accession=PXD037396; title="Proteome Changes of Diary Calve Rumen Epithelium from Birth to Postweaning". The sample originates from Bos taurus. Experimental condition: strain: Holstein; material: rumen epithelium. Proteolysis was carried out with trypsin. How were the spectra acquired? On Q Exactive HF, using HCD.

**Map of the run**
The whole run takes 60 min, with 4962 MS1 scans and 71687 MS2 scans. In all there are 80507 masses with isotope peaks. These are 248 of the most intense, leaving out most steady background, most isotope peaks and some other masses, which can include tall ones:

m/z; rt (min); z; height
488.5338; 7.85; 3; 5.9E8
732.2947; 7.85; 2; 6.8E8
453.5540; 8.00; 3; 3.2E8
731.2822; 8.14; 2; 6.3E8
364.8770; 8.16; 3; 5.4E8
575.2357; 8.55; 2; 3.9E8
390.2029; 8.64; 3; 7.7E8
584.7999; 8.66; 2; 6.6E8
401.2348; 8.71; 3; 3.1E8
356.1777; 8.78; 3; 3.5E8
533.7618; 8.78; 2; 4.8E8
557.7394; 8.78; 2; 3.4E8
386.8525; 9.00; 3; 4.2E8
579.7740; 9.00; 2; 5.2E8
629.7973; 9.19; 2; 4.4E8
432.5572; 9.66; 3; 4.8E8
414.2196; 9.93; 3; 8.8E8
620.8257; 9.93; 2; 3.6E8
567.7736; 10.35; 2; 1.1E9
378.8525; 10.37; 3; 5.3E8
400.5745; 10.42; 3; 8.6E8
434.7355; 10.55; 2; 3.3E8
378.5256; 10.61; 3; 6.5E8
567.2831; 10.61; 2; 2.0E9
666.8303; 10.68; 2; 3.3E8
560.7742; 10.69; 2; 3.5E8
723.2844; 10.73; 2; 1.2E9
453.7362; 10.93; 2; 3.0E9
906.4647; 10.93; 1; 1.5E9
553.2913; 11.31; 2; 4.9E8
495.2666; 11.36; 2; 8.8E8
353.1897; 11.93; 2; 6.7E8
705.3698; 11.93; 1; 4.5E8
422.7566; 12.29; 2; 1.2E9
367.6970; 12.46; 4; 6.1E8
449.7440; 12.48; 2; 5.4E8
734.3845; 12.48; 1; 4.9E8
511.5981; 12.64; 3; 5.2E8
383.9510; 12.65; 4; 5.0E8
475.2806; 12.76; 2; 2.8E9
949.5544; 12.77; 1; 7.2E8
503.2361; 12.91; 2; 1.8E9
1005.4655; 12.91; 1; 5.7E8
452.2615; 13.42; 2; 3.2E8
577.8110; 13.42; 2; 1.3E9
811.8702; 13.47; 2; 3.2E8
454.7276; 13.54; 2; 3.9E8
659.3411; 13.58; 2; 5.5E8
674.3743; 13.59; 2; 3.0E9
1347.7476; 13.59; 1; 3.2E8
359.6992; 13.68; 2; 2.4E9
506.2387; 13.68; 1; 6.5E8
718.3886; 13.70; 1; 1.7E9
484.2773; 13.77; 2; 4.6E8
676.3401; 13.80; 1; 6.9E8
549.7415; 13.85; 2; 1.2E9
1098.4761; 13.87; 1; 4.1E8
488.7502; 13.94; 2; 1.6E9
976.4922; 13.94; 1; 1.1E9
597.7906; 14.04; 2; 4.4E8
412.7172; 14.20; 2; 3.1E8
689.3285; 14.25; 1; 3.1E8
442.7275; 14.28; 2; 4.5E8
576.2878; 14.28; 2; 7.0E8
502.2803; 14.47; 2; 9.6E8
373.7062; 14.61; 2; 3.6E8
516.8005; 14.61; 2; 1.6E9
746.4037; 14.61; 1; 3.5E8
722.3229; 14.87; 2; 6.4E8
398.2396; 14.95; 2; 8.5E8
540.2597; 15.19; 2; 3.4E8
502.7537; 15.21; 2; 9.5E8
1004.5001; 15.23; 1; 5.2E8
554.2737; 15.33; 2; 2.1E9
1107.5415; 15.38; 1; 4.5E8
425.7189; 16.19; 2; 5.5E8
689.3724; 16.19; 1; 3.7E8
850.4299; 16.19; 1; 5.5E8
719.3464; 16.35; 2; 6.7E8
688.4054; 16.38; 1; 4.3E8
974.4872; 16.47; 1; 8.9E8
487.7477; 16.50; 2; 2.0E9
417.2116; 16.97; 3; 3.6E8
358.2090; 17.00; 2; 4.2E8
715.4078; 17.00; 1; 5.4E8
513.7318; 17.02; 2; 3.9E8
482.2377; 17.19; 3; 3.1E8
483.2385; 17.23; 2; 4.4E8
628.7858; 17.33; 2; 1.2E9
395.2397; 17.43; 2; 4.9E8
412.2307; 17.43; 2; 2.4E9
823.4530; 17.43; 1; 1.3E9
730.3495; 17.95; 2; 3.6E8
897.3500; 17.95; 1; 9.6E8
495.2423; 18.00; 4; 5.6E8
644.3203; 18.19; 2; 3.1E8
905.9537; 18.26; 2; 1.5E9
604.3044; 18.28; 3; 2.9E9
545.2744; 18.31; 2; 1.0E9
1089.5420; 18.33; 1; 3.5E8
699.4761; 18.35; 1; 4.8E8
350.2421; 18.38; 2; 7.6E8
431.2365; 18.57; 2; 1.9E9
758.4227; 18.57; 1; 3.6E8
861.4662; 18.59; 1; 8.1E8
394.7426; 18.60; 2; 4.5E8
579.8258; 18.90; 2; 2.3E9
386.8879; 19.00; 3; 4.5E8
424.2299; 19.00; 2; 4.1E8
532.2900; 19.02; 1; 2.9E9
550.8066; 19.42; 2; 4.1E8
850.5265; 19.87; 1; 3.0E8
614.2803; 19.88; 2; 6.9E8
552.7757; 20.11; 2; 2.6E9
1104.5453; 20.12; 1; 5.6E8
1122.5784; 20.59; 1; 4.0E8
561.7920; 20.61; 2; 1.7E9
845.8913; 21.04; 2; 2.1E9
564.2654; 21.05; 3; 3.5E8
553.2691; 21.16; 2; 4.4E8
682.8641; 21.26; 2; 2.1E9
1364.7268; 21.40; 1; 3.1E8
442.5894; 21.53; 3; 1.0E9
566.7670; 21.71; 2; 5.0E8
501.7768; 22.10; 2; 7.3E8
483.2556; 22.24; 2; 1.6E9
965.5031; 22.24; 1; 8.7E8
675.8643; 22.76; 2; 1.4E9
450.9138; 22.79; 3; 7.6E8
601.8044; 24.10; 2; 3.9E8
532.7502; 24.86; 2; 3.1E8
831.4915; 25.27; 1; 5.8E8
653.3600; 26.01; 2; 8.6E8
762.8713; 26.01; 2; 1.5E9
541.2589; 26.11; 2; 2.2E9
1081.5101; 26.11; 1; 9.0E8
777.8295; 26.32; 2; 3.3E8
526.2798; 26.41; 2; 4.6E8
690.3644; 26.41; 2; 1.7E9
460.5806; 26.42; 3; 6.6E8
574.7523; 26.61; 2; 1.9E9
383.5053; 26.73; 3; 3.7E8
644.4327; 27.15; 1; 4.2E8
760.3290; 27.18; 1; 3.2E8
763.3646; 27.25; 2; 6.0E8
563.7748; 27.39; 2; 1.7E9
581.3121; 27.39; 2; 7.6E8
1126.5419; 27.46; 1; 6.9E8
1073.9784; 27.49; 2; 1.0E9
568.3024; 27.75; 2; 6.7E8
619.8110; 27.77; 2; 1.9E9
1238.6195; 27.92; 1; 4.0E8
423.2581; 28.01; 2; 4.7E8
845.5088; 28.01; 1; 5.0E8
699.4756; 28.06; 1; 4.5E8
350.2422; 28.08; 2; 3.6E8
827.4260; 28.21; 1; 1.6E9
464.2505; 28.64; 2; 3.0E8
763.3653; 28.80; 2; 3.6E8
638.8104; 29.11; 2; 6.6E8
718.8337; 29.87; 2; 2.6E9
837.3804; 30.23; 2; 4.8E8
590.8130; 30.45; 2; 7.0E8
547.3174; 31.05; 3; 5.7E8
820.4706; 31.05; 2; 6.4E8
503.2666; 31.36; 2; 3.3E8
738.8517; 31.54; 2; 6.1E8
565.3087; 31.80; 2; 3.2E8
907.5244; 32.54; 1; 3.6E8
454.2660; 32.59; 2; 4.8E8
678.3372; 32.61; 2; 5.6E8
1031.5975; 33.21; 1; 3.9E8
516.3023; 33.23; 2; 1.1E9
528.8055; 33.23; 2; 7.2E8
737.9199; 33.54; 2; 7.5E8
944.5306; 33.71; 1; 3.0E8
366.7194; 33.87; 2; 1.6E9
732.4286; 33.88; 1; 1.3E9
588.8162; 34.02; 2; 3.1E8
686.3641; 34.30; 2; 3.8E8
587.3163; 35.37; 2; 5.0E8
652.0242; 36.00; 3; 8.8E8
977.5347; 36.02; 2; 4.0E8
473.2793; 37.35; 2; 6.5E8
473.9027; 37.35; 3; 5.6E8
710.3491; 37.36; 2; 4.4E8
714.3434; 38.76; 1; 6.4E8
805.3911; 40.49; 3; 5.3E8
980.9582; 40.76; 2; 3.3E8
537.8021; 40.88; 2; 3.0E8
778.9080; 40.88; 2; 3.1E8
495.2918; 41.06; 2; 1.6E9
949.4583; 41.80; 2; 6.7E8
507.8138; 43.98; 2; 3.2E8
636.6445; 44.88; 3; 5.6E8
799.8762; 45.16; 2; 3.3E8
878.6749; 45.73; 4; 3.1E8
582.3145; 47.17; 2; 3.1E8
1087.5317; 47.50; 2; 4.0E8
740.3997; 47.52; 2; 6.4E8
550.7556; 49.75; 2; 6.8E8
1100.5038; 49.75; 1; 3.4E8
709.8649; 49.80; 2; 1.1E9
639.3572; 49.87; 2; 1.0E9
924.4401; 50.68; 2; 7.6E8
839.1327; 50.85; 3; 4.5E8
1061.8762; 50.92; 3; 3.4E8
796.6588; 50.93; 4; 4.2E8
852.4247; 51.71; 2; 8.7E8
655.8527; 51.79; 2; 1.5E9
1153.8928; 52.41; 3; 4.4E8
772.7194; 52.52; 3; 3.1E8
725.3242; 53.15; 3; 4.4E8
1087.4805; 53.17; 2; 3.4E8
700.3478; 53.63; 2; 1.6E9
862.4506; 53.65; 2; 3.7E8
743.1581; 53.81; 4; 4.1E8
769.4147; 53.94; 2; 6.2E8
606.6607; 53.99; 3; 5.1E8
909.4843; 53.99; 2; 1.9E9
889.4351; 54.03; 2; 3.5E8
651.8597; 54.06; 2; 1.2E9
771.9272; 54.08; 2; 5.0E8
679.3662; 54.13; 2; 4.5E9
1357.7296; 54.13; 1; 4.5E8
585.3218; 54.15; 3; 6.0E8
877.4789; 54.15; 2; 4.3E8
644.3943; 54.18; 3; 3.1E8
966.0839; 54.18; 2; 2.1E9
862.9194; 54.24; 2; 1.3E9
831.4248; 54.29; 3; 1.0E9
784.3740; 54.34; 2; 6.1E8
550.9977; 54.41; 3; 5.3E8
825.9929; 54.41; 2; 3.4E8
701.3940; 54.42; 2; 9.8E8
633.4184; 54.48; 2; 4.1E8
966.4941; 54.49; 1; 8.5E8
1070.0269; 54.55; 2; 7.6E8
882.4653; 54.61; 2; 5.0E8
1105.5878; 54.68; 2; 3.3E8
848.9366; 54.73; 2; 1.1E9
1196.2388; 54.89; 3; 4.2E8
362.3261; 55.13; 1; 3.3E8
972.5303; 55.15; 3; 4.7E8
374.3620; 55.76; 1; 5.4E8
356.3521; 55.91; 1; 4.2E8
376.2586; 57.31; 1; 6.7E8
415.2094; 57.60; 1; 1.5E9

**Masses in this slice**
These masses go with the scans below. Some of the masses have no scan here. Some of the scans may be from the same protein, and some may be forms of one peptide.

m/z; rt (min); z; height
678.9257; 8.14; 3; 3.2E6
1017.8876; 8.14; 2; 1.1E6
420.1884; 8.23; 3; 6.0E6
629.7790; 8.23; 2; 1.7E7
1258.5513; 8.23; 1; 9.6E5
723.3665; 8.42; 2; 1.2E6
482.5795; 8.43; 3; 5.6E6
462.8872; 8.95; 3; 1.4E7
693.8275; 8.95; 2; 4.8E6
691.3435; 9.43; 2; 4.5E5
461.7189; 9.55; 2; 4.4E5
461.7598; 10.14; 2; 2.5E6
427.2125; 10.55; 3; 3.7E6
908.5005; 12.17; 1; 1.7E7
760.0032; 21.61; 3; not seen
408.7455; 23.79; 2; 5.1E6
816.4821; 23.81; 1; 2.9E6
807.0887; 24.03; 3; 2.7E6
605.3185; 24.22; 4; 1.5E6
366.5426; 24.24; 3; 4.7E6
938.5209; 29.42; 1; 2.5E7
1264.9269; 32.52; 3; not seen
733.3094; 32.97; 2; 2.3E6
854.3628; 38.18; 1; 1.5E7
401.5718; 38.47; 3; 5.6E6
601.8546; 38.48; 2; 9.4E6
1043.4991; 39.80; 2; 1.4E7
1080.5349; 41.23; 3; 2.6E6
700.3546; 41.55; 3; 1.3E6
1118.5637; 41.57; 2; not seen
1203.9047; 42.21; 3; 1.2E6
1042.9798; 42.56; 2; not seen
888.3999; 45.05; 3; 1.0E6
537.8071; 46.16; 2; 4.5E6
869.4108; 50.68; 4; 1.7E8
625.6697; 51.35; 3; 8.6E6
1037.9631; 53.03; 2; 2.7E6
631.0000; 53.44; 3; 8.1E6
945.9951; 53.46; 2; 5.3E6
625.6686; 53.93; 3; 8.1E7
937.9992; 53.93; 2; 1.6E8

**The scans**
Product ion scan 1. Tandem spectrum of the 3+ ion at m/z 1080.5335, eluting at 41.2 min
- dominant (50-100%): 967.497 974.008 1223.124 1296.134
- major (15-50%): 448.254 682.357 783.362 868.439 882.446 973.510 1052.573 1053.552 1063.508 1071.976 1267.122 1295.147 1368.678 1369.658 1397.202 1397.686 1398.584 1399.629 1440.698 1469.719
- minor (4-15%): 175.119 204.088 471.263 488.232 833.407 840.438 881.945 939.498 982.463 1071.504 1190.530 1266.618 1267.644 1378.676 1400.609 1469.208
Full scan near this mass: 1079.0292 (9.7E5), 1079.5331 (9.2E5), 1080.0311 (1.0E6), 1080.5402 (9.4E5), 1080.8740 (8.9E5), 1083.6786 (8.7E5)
Peak annotations:
y1: 175.119
y4: 471.263
y18++: 973.510
y18++ 13C: 974.008
y23++: 1223.124
y24++: 1266.618
y24++ 13C: 1267.122
y25++: 1295.147
y26++: 1368.678
y13: 1378.676
y27++: 1397.202
y28++: 1440.698
y29++: 1469.208
y29++ 13C: 1469.719
Leading candidate: TSLGSGFGSPSVTDSRPLNPSAYSSTTLPAQR at M+1 (strong)

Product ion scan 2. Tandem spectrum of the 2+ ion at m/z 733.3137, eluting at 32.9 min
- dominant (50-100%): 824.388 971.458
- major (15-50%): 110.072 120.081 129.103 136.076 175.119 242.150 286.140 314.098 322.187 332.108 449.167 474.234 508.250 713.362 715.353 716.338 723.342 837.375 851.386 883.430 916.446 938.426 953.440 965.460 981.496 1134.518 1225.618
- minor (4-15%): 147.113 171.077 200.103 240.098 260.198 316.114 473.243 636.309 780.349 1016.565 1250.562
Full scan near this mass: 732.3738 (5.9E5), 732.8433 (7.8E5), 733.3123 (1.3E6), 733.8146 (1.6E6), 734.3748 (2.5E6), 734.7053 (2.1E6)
Peak annotations:
imm. F: 120.081
imm. Y: 136.076
y1: 175.119
b3-H2O: 314.098
y2: 322.187
b3: 332.108
y4: 508.250
y5: 636.309
y6: 723.342
y7: 824.388
y8-H2O: 953.440
y8: 971.458
y9: 1134.518
Leading candidate: ESDYFTSQGEFR (very strong)

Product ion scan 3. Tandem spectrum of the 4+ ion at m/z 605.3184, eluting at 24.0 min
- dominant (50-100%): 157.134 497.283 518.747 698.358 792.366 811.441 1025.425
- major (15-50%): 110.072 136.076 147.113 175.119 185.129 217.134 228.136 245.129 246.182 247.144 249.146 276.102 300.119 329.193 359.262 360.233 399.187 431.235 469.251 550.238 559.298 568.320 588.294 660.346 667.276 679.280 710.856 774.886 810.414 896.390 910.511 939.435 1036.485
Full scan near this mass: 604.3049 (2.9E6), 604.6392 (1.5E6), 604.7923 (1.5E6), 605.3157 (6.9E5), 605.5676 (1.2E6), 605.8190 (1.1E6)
Peak annotations:
imm. H: 110.072
imm. Y: 136.076
y1: 175.119
y5++: 249.146
y3: 329.193
b5: 469.251
y5: 497.283
b6: 568.320
y6: 660.346
b13++: 710.856
b14++: 774.886
b8: 810.414
Leading candidate: RPAGSVQNPVYHNQPLYPAPGR (strong)
Likely interfering peptide: ATPFIEC[Carbamidomethyl]SGAR (2+), giving y5 550.238, y6 679.280, y7 792.366, y8 939.435, y9 1036.485

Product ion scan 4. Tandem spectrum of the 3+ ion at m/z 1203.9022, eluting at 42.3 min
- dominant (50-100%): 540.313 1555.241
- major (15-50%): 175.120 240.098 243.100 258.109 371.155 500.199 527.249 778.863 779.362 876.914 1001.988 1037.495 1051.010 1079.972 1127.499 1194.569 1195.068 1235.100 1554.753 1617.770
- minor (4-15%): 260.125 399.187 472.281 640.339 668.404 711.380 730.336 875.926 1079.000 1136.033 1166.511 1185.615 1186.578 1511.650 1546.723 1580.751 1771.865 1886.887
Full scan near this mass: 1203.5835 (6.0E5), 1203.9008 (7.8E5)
Peak annotations: none made
Leading candidate: not identified

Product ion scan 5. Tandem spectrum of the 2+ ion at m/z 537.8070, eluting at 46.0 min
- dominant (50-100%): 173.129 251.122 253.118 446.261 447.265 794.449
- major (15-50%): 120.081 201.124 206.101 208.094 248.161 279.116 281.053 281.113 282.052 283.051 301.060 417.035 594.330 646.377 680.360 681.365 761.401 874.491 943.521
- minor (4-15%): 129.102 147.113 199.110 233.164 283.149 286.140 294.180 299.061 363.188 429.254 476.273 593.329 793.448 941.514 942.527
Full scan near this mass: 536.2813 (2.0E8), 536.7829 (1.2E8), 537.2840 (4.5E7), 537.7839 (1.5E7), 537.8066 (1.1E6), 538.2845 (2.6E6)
Peak annotations:
y1-H2O: 129.102
y1: 147.113
a2: 173.129
b2: 201.124
int IDG: 286.140
y3: 363.188
y4: 476.273
y6: 646.377
y7: 761.401
y8: 874.491
Leading candidate: SLIDGILTDK (very strong)
Likely interfering peptide: MFLSFPTTK (2+), giving y2 248.161, b2 279.116, y4 446.261, y5 593.329, y6 680.360, y7 793.448

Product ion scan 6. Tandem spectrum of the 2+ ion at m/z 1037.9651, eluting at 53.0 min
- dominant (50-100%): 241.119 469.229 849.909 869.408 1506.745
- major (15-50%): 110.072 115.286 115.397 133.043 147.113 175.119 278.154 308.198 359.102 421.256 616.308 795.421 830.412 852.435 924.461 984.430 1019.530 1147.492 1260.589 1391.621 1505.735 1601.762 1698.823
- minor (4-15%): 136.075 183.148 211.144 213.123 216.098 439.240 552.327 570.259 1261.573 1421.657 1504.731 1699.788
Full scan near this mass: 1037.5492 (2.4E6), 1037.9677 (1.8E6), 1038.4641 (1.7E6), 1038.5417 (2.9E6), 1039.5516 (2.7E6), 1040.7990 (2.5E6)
Peak annotations:
imm. C(cam): 133.043
imm. Y: 136.075
y1: 147.113
y2: 278.154
int PPL: 308.198
b3-H2O: 359.102
int PPLM: 439.240
y4: 570.259
y14++: 849.909
y7: 869.408
y8: 984.430
y9: 1147.492
y10: 1260.589
y11: 1391.621
y13: 1601.762
y14: 1698.823
Leading candidate: DTC[Carbamidomethyl]PPLMLYDPTTYEMK (very strong)

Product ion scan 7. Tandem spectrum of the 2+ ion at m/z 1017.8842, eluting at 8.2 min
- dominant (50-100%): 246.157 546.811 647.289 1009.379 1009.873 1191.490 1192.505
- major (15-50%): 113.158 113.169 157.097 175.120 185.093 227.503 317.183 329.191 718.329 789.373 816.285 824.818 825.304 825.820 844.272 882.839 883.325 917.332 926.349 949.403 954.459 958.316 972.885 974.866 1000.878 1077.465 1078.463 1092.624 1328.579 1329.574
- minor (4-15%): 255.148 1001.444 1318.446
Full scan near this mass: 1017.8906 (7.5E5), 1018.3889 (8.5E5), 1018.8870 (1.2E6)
Peak annotations:
a2: 157.097
y1: 175.120
b2: 185.093
y2-NH3: 255.148
y3: 329.191
y6: 647.289
y7: 718.329
y8: 789.373
a7: 816.285
y14++: 824.818
b7: 844.272
y16-NH3++: 917.332
y9: 949.403
b8: 958.316
precursor-NH3++: 1009.379
precursor-NH3++ 13C: 1009.873
y10: 1077.465
y10 13C: 1078.463
y11: 1191.490
y12: 1328.579
y12 13C: 1329.574
Leading candidate: SPSDC[Carbamidomethyl]C[Carbamidomethyl]HNQC[Carbamidomethyl]AAGC[Carbamidomethyl]TGPR (very strong)

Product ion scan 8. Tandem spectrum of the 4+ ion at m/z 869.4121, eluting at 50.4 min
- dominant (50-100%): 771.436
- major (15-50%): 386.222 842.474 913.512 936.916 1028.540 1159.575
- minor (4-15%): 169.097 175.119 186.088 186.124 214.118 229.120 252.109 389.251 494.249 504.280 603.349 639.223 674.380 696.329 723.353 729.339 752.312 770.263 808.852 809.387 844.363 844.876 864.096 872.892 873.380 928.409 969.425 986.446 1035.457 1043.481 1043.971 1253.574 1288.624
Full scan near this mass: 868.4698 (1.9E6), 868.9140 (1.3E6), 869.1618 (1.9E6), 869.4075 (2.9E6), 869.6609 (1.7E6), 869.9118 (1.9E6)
Peak annotations:
y1: 175.119
y3-H2O++: 186.124
b2: 252.109
y3: 389.251
y4: 504.280
y5: 603.349
b12++: 752.312
b6: 770.263
b13++: 808.852
b14++: 844.363
b15++: 872.892
b16-NH3++: 928.409
b16++: 936.916
b17++: 986.446
b18++: 1043.481
Leading candidate: NHEEEMKEFSNQLAGQVNVEM[Oxidation]DAAPGVDLTR (strong)

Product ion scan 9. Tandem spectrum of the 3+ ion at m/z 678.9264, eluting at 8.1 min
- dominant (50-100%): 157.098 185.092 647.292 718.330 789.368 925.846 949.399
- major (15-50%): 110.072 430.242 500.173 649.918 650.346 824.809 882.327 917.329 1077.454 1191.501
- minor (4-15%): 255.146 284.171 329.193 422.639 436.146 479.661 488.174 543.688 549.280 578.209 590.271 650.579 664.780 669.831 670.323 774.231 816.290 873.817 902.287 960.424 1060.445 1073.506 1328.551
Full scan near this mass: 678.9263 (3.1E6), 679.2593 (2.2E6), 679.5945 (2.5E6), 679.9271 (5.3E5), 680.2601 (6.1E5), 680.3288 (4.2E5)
The same neutral mass as scan 7, in a different charge state and at about the same time. The peaks in common include scan 7's y6, y7, y8, y9, y10, y11, y12 and y14++.
Peak annotations:
imm. H: 110.072
a2: 157.098
b2: 185.092
y2-NH3: 255.146
y3: 329.193
b7++: 422.639
y4: 430.242
b8++: 479.661
b9++: 543.688
y5: 590.271
y6: 647.292
y17+++: 649.918
y12++: 664.780
y7: 718.330
y8: 789.368
y14++: 824.809
y15-NH3++: 873.817
y15++: 882.327
y16-NH3++: 917.329
y16++: 925.846
y9: 949.399
y10: 1077.454
y11: 1191.501
y12: 1328.551
Leading candidate: SPSDC[Carbamidomethyl]C[Carbamidomethyl]HNQC[Carbamidomethyl]AAGC[Carbamidomethyl]TGPR (very strong)

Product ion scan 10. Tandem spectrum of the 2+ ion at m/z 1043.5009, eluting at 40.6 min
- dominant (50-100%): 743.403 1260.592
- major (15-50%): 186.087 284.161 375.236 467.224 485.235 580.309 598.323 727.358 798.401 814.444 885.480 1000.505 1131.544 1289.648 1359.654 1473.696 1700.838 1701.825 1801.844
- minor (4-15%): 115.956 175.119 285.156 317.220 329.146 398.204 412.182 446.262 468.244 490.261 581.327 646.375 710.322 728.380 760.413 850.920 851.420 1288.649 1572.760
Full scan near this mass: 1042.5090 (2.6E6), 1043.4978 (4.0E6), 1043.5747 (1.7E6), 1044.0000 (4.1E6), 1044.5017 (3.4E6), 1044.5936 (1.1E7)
Peak annotations:
y1: 175.119
b2: 186.087
b3: 285.156
int DVN: 329.146
y3: 375.236
y4: 490.261
y7: 743.403
y8: 814.444
y9: 885.480
y10: 1000.505
y11: 1131.544
y12: 1260.592
y13: 1359.654
y14: 1473.696
y15: 1572.760
y18: 1801.844
Leading candidate: GQVGGDVNVEMDAAPGVDLSR (very strong)

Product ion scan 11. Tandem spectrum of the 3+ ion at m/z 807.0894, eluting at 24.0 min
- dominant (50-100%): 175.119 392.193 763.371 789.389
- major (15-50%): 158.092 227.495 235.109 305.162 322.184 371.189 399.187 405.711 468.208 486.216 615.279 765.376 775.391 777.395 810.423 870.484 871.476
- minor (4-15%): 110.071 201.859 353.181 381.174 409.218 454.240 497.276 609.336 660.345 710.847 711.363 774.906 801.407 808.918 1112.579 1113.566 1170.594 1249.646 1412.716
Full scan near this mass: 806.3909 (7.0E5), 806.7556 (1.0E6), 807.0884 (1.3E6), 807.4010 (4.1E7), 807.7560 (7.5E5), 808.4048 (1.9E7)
Peak annotations:
imm. H: 110.071
y1-NH3: 158.092
y1: 175.119
b8++: 405.711
b9++: 454.240
y5: 497.276
y6: 660.345
b13++: 710.847
b8: 810.423
y8: 870.484
y10: 1112.579
b21-H2O++: 1113.566
y11: 1249.646
y12: 1412.716
Leading candidate: RPAGSVQNPVYHNQPLYPAPGR at M+1 (strong)

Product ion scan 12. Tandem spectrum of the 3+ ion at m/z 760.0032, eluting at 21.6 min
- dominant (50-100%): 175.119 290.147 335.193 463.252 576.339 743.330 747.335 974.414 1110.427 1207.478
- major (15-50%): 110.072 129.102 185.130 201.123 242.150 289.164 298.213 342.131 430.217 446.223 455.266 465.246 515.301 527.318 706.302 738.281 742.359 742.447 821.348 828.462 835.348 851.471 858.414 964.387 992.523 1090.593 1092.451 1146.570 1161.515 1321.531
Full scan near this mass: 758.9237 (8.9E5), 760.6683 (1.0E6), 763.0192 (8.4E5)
Peak annotations:
imm. H: 110.072
y1-H2O: 129.102
y5: 455.266
b7: 747.335
y11: 1161.515
y12: 1321.531
Leading candidate: AAGHIC[Carbamidomethyl]HPLC[Carbamidomethyl]SSEGC[Carbamidomethyl]WGPGPK (weak)

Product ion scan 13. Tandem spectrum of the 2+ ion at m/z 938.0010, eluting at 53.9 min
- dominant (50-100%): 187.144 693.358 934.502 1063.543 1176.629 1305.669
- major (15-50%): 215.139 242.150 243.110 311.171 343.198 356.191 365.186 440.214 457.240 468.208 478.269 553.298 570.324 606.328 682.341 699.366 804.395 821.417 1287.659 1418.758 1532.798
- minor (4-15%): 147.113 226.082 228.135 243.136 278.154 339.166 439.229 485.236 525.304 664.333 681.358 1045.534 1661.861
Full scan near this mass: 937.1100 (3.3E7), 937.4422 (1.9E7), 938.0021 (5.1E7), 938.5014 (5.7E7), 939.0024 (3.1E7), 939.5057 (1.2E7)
Peak annotations:
y1: 147.113
a2: 187.144
b2: 215.139
int NL: 228.135
int LQ: 242.150
int QN: 243.110
int LE: 243.136
y2: 278.154
b3: 343.198
int LQN: 356.191
y3: 365.186
b4-H2O: 439.229
b4-NH3: 440.214
b4: 457.240
y4: 478.269
int QNLE: 485.236
b5-NH3: 553.298
b5: 570.324
y5: 606.328
b6-H2O: 681.358
b6-NH3: 682.341
y6: 693.358
b6: 699.366
y7-NH3: 804.395
y7: 821.417
y8: 934.502
y9-H2O: 1045.534
y9: 1063.543
y10: 1176.629
y11-H2O: 1287.659
y11: 1305.669
y12: 1418.758
y13: 1532.798
Leading candidate: TLQNLEIELQSQLSMK (very strong)

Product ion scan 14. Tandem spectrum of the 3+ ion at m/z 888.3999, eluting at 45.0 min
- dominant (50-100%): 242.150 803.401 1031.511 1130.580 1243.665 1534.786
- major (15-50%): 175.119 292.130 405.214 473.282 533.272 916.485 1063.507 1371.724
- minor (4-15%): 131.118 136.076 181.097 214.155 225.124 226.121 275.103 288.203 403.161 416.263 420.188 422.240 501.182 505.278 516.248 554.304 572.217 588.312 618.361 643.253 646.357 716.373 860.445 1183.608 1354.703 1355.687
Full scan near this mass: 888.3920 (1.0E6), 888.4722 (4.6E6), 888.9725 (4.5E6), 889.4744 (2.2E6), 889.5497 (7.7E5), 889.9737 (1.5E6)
Peak annotations:
imm. Y: 136.076
y1: 175.119
y2: 288.203
y3: 416.263
y8: 1063.507
Leading candidate: WTC[Carbamidomethyl]TSSSSSPQYNIC[Carbamidomethyl]EQMVQIR at M+1 (weak)

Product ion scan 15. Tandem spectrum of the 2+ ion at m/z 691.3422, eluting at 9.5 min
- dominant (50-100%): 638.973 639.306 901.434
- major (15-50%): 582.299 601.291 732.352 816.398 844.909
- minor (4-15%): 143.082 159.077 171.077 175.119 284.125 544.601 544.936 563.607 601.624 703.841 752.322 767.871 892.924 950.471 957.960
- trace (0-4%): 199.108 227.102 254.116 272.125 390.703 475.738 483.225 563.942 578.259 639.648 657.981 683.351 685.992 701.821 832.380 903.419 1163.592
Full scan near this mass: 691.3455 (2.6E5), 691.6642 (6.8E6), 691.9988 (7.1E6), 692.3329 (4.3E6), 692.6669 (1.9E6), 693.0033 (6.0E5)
Peak annotations:
y1: 175.119
b8-NH3: 816.398
y8: 832.380
y9: 903.419
Leading candidate: LQ[Deamidated]HVAPADDGTTR (very weak); LQHVAPADDGTTR at M+1 (very weak)

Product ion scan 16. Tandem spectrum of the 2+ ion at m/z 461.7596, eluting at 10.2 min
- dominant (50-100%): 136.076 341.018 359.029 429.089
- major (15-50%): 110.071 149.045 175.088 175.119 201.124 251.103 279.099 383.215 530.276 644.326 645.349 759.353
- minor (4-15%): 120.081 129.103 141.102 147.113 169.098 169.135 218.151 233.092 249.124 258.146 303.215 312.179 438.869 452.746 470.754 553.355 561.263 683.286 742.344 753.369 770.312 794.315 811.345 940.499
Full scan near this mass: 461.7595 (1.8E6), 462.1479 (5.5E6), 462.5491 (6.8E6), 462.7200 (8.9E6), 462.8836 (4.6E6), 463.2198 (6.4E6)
Peak annotations: none made
Leading candidate: unassigned

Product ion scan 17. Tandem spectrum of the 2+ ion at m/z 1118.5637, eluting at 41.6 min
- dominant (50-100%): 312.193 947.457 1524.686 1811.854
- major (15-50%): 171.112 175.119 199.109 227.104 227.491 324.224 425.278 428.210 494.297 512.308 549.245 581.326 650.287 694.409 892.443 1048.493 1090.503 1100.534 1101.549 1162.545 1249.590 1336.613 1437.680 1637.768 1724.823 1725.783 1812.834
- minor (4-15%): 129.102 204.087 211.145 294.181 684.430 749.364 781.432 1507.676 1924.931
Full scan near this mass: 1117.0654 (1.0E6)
Peak annotations:
a2: 171.112
y1: 175.119
b2: 199.109
int PL: 211.145
b3-H2O: 294.181
b3: 312.193
b4: 425.278
b5-H2O: 494.297
b5: 512.308
y4: 549.245
b6-H2O: 581.326
y5: 650.287
b7-H2O: 694.409
y6: 749.364
b8-H2O: 781.432
y8: 947.457
y9: 1048.493
y10: 1162.545
y11: 1249.590
y12: 1336.613
y13: 1437.680
y14-NH3: 1507.676
y14: 1524.686
y15: 1637.768
y16: 1724.823
y17: 1811.854
y18: 1924.931
Leading candidate: TPLLSSLSTSSNTPTVTC[Carbamidomethyl]VDR (very strong)

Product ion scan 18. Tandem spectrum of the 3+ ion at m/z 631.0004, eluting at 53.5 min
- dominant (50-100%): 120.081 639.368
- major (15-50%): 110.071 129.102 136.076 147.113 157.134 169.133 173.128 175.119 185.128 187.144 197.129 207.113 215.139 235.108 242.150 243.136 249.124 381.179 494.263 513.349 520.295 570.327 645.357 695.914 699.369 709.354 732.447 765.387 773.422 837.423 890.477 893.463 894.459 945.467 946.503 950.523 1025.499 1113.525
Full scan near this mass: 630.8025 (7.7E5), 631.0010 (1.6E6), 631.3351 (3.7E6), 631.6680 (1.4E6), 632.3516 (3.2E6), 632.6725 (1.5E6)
Relative to scan 13, the neutral mass is about 15.99 Da heavier. The peaks in common include scan 13's b2, b5, b6 and y1. Shifted by that mass: scan 13's y3 to 381.179, y4 to 494.263, y6 to 709.354, y7 to 837.423.
Peak annotations:
y1-H2O: 129.102
y1: 147.113
a2: 187.144
b2-H2O: 197.129
b2: 215.139
y3: 381.179
y4: 494.263
b5: 570.327
y6-CH4SO: 645.357
b6: 699.369
y6: 709.354
y7: 837.423
Leading candidate: TLQNLEIELQSQLSM[Oxidation]K (very strong)

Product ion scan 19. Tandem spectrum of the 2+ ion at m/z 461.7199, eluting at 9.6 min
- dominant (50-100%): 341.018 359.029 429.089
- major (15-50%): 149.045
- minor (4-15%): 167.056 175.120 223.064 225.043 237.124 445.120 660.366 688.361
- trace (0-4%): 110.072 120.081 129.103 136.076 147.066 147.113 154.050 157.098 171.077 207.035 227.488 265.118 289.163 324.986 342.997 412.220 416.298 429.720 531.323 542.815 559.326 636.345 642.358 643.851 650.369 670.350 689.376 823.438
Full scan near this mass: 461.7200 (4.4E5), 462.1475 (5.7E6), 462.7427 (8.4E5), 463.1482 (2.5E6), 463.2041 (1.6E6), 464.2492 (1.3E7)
Peak annotations:
b2-CH4SO: 171.077
y1: 175.120
precursor-CH4SO++: 429.720
y5: 559.326
y6-H2O: 670.350
y6: 688.361
Leading candidate: SM[Oxidation]EEVVGR (strong)

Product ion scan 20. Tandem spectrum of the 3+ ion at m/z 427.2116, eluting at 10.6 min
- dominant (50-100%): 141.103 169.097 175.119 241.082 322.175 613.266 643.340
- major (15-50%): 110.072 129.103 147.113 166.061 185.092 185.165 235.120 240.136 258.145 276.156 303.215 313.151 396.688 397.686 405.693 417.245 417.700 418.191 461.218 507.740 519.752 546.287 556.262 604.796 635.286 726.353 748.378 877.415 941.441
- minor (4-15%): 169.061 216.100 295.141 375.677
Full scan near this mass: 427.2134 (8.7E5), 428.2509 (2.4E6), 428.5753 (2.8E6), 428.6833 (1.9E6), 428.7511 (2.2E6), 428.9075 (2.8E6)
Peak annotations:
imm. H: 110.072
y1-H2O: 129.103
a2: 141.103
y1: 147.113
b2: 169.097
y2-H2O: 258.145
y2: 276.156
int PPHE: 461.218
y8++: 507.740
y9++: 556.262
y10++: 604.796
y5: 635.286
y6: 748.378
y7: 877.415
Leading candidate: APPHELTEEEK (very strong)
Likely interfering peptide: APAPSQLGEHDR (3+), giving y1 175.119, b3 240.136, y5 613.266, y6 726.353, y8 941.441

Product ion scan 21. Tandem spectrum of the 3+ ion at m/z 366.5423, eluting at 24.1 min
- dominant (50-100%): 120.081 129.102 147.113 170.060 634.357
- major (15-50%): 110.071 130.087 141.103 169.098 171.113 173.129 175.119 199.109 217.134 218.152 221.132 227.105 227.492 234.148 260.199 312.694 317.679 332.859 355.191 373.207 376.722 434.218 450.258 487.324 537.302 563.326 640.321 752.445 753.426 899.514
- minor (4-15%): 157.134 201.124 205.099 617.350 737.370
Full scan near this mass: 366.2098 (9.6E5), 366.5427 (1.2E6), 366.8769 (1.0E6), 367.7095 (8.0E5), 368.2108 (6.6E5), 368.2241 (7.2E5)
Peak annotations:
imm. H: 110.071
imm. F: 120.081
y1-H2O: 129.102
y1-NH3: 130.087
y1: 147.113
a2: 171.113
b2: 199.109
y2: 260.199
y6++: 312.694
y10+++: 332.859
y8++: 376.722
y9++: 450.258
y5: 487.324
y8: 752.445
y9: 899.514
Leading candidate: TPFGAHGGLLK (moderate)

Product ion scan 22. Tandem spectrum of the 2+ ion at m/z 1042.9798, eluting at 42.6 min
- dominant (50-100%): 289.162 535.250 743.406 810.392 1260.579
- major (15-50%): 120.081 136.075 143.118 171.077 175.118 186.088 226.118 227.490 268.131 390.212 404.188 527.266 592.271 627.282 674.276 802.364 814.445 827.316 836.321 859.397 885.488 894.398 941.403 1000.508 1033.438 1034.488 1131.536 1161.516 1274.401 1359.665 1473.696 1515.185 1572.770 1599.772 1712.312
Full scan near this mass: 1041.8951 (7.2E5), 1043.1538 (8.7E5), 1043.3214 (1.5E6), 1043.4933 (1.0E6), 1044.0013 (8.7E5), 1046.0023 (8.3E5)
Peak annotations:
y1: 175.118
b2: 186.088
int APG: 226.118
b3-NH3: 268.131
y7: 743.406
y8: 814.445
y9: 885.488
y10: 1000.508
Leading candidate: GQVGGDVN[Ammonia-loss]VEM[Oxidation]DAAPGVDLSR (very weak); GQ[Ammonia-loss]VGGDVNVEM[Oxidation]DAAPGVDLSR (very weak)

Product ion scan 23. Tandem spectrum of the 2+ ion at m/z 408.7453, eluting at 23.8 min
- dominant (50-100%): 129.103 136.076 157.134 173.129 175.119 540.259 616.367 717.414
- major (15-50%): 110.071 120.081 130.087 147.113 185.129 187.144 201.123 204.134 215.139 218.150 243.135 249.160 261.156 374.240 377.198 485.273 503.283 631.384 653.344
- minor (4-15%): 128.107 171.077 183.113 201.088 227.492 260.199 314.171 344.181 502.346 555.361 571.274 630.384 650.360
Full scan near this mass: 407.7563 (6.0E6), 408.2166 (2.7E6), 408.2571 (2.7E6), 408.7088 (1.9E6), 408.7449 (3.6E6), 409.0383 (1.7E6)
Peak annotations:
y1-H2O: 129.103
y1-NH3: 130.087
y1: 147.113
a2: 173.129
b2-H2O: 183.113
b2: 201.123
y2: 204.134
y3: 261.156
int TLE: 344.181
y4: 374.240
y5-H2O: 485.273
y5: 503.283
y6: 616.367
y7: 717.414
Leading candidate: VTLELGGK (very strong)

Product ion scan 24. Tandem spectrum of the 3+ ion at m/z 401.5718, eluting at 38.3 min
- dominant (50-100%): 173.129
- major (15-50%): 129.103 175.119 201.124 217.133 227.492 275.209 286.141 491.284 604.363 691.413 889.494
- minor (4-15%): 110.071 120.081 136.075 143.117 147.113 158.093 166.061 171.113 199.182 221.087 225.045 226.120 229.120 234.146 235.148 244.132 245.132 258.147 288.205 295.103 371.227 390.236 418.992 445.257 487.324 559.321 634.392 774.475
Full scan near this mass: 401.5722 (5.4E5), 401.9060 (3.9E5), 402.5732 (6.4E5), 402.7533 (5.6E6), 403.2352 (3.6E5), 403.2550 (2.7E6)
Compared with scan 5, this peptide measures about 128.09 Da heavier. The peaks in common include that scan's b2 and y1. Moved by the same mass: scan 5's y3 to 491.284 (y4 here), y4 to 604.363 (y5 here), y6 to 774.475 (y7 here), y7 to 889.494 (y8 here).
Peak annotations:
y1-H2O: 129.103
int GI-CO: 143.117
y1: 147.113
int GI: 171.113
a2: 173.129
b2: 201.124
int ID: 229.120
int DK: 244.132
y2: 275.209
int IDG: 286.141
y3: 390.236
y8++: 445.257
y4: 491.284
y5: 604.363
y7: 774.475
y8: 889.494
Leading candidate: SLIDGILTDKK (very strong)

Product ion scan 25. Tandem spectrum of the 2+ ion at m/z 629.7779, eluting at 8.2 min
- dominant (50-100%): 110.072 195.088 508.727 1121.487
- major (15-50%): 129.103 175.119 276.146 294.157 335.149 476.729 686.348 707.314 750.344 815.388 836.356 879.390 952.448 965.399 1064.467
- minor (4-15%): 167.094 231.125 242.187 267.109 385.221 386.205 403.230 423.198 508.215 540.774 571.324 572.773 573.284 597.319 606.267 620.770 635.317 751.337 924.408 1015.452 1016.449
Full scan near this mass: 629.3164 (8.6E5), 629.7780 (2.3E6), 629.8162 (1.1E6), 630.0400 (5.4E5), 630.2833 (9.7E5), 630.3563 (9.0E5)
Peak annotations:
imm. H: 110.072
a2: 167.094
y1: 175.119
b2: 195.088
b3-H2O: 276.146
b3: 294.157
y2: 335.149
b4: 423.198
y5: 606.267
precursor-H2O++: 620.770
y6: 707.314
y7: 836.356
b9: 924.408
y8: 965.399
y9: 1064.467
y10: 1121.487
Leading candidate: HGVEETAAEC[Carbamidomethyl]R (very strong)

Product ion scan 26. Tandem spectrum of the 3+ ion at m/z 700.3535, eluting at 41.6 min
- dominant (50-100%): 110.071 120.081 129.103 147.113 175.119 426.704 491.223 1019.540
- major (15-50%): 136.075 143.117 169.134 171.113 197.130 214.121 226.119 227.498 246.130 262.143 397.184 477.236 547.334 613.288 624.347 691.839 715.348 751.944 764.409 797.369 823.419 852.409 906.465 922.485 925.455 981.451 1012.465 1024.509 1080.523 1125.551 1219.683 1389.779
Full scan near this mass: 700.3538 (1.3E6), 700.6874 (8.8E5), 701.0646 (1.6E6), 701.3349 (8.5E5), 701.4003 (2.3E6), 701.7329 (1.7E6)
Peak annotations:
imm. H: 110.071
imm. F: 120.081
y1-H2O: 129.103
int VA-CO: 143.117
y1: 147.113
int VP-CO: 169.134
int VA: 171.113
int VP: 197.130
b7++: 426.704
b8++: 491.223
int PVASEE: 613.288
b6: 715.348
y7: 823.419
b7: 852.409
y8: 922.485
b8: 981.451
y9: 1019.540
b9: 1080.523
Leading candidate: STHEFLHEVPVASEEIFK (strong)

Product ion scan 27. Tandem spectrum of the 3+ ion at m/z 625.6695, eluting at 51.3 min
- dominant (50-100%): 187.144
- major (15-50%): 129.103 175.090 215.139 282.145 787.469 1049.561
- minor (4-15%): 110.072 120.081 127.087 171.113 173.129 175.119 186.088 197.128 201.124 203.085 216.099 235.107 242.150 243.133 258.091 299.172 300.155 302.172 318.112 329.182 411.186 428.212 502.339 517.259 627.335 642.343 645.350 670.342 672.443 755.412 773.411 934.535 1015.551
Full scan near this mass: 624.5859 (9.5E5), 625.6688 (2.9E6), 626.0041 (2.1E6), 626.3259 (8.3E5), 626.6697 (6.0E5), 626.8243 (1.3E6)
Peak annotations:
y1-H2O: 129.103
a2: 187.144
b2-H2O: 197.128
b2: 215.139
int LQS: 329.182
Leading candidate: TLQNLEIELQSQLSMK (weak)

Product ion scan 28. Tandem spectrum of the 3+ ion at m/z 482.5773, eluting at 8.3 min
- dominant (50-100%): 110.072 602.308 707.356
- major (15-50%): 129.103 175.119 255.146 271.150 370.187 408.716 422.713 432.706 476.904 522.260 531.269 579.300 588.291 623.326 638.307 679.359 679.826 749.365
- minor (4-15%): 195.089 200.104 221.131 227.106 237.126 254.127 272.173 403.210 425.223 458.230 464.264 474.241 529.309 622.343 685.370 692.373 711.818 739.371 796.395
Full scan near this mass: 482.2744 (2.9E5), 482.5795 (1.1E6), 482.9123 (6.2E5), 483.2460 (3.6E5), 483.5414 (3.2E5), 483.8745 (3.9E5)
Peak annotations:
imm. H: 110.072
y1: 175.119
int GH: 195.089
int AQ: 200.104
b2-NH3: 254.127
y2-NH3: 255.146
b2: 271.150
y2: 272.173
y6++: 370.187
y3: 403.210
b9++: 422.713
b4: 425.223
b10++: 458.230
precursor-NH3+++: 476.904
b11++: 522.260
y4: 531.269
b6: 579.300
y12++: 588.291
y5: 602.308
b8: 707.356
y6: 739.371
y7: 796.395
Leading candidate: NRPGPGAGHAQMPR (very strong)

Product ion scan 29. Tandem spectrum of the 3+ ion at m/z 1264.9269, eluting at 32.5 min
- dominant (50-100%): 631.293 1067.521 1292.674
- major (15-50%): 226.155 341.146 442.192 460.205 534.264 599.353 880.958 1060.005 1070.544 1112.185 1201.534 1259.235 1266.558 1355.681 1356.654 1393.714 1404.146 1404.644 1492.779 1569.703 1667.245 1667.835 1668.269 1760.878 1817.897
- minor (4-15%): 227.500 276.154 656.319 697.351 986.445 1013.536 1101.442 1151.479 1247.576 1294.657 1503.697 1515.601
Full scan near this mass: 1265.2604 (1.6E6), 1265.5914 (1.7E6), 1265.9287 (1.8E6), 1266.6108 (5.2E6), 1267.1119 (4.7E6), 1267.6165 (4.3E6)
Peak annotations:
int PK: 226.155
y2: 276.154
b3-H2O: 341.146
b4-H2O: 442.192
b4: 460.205
y9++: 534.264
y5: 631.293
b6: 656.319
y12++: 697.351
b9: 986.445
y9: 1067.521
b19++: 1101.442
precursor-NH3+++: 1259.235
y11: 1292.674
y12: 1393.714
y24++: 1404.146
y24++ 13C: 1404.644
y13: 1492.779
y26++: 1503.697
y29++: 1667.245
Leading candidate: ETQTPVMAQPKEDEEEEDDVVTPKPPIEPEEEK (strong)

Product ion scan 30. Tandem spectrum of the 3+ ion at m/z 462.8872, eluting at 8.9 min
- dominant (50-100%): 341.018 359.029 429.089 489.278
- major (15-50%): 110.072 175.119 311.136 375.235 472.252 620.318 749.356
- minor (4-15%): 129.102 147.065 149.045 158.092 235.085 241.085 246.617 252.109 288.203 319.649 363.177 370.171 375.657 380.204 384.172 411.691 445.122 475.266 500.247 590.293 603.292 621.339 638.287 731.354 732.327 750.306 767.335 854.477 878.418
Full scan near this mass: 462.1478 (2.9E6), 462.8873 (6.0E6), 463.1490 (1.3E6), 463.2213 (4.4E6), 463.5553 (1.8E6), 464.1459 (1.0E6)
Peak annotations:
imm. H: 110.072
y1-NH3: 158.092
y1: 175.119
b4-NH3++: 246.617
int NH: 252.109
y2: 288.203
b5-NH3++: 311.136
b5++: 319.649
b3-NH3: 363.177
y3: 375.235
b6-NH3++: 375.657
b3: 380.204
b6++: 384.172
y4-NH3: 472.252
y4: 489.278
y5-NH3: 603.292
y5: 620.318
b5: 638.287
y6-H2O: 731.354
y6-NH3: 732.327
y6: 749.356
b6-NH3: 750.306
b6: 767.335
Leading candidate: KNHEEEMNSLR (very strong)

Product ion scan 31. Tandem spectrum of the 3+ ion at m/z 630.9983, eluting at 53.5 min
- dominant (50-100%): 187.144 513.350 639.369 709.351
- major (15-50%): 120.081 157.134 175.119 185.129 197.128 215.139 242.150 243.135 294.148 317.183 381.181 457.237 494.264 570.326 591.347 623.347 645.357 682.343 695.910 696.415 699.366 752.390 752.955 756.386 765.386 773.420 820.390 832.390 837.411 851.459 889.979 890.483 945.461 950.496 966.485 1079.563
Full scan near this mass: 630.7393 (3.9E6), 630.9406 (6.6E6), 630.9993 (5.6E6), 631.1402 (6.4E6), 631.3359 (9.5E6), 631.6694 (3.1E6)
Same precursor as scan 18 and at about the same time. Recurring here: scan 18's b2, b5, b6, y3, y4, y6 and y7.
Peak annotations:
a2: 187.144
b2-H2O: 197.128
b2: 215.139
y2: 294.148
y3-CH4SO: 317.183
y3: 381.181
b4: 457.237
y4: 494.264
b5: 570.326
y6-CH4SO: 645.357
b6-NH3: 682.343
b6: 699.366
y6: 709.351
y7-NH3: 820.390
y7: 837.411
y8: 950.496
Leading candidate: TLQNLEIELQSQLSM[Oxidation]K (very strong)

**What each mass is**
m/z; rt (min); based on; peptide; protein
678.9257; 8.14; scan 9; SPSDC[Carbamidomethyl]C[Carbamidomethyl]HNQC[Carbamidomethyl]AAGC[Carbamidomethyl]TGPR; EGFR
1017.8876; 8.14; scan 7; SPSDC[Carbamidomethyl]C[Carbamidomethyl]HNQC[Carbamidomethyl]AAGC[Carbamidomethyl]TGPR; EGFR
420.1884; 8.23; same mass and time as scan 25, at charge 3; HGVEETAAEC[Carbamidomethyl]R; HSD17B13
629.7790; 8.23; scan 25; HGVEETAAEC[Carbamidomethyl]R; HSD17B13
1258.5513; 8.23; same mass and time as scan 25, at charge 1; HGVEETAAEC[Carbamidomethyl]R; HSD17B13
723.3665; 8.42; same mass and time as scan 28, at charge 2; NRPGPGAGHAQMPR; SEC31A
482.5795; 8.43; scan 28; NRPGPGAGHAQMPR; SEC31A
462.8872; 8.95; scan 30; KNHEEEMNSLR; KRT14 (or a close relative)
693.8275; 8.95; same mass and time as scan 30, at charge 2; KNHEEEMNSLR; KRT14 (or a close relative)
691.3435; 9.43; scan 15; LQ[Deamidated]HVAPADDGTTR (only a guess); PKP4, if the peptide is right
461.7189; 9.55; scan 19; SM[Oxidation]EEVVGR; ALDH2
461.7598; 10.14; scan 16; no label; -
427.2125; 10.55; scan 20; APPHELTEEEK; DYNC1I2
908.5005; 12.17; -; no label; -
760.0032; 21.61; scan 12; AAGHIC[Carbamidomethyl]HPLC[Carbamidomethyl]SSEGC[Carbamidomethyl]WGPGPK (uncertain); EGFR, if the peptide is right
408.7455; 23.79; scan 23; VTLELGGK; ALDH2 (or a close relative)
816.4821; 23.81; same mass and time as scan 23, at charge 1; VTLELGGK; ALDH2 (or a close relative)
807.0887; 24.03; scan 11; RPAGSVQNPVYHNQPLYPAPGR at M+1; EGFR
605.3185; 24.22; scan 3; RPAGSVQNPVYHNQPLYPAPGR; EGFR
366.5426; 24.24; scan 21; TPFGAHGGLLK (uncertain); -
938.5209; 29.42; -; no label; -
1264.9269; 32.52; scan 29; ETQTPVMAQPKEDEEEEDDVVTPKPPIEPEEEK; DYNC1I2
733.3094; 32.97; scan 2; ESDYFTSQGEFR; STT3B
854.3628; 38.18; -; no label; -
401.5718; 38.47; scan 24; SLIDGILTDKK; HSD17B13
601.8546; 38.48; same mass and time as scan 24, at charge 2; SLIDGILTDKK; HSD17B13
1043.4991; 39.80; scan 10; GQVGGDVNVEMDAAPGVDLSR; KRT14 (or a close relative)
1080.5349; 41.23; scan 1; TSLGSGFGSPSVTDSRPLNPSAYSSTTLPAQR at M+1; PKP4
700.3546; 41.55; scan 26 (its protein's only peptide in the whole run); STHEFLHEVPVASEEIFK; VPS16 (rests on one peptide)
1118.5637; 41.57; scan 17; TPLLSSLSTSSNTPTVTC[Carbamidomethyl]VDR; EGFR
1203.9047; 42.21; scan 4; no label; -
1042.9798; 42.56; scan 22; GQVGGDVN[Ammonia-loss]VEM[Oxidation]DAAPGVDLSR (only a guess); KRT14 (or a close relative), if the peptide is right
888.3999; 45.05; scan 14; WTC[Carbamidomethyl]TSSSSSPQYNIC[Carbamidomethyl]EQMVQIR at M+1 (uncertain); CYFIP1, if the peptide is right
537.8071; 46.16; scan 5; SLIDGILTDK; HSD17B13
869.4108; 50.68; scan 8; NHEEEMKEFSNQLAGQVNVEM[Oxidation]DAAPGVDLTR; -
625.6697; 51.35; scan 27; TLQNLEIELQSQLSMK (uncertain); KRT14 (or a close relative), if the peptide is right
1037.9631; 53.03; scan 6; DTC[Carbamidomethyl]PPLMLYDPTTYEMK; EGFR
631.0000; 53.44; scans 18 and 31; TLQNLEIELQSQLSM[Oxidation]K; KRT14 (or a close relative)
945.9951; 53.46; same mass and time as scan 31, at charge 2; TLQNLEIELQSQLSM[Oxidation]K; KRT14 (or a close relative)
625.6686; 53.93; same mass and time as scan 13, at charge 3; TLQNLEIELQSQLSMK; KRT14 (or a close relative)
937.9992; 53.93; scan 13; TLQNLEIELQSQLSMK; KRT14 (or a close relative)

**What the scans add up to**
- Scans 3, 6, 7, 9, 11 and 17: 4 peptides of Receptor protein-tyrosine kinase (EGFR, A0A3Q1MHB0). These scans cover residues 227-244, 262-278, 1032-1052 and 1099-1120 of its 1209 residues. Scan 12 may belong here too.
- Scans 5, 24 and 25: 3 peptides of 17beta-estradiol 17-dehydrogenase (HSD17B13, Q29RS1). These scans cover residues 71-81 and 245-255 of its 300 residues.
- Scans 10, 13, 18, 30 and 31: 3 peptides of Keratin, type I cytoskeletal 14 (KRT14, F1MC11). These scans cover residues 295-326 and 381-396 of its 515 residues. Scans 22 and 27 may belong here too.
- Scans 19 and 23: 2 peptides of Aldehyde dehydrogenase, mitochondrial (ALDH2, P20000). These scans cover residues 285-292 and 432-439 of its 520 residues. 1 of the peptides could also come from a close relative.
- Scans 20 and 29: 2 peptides of Cytoplasmic dynein 1 intermediate chain 2 (DYNC1I2, Q0III3). These scans cover residues 133-165 and 177-187 of its 612 residues.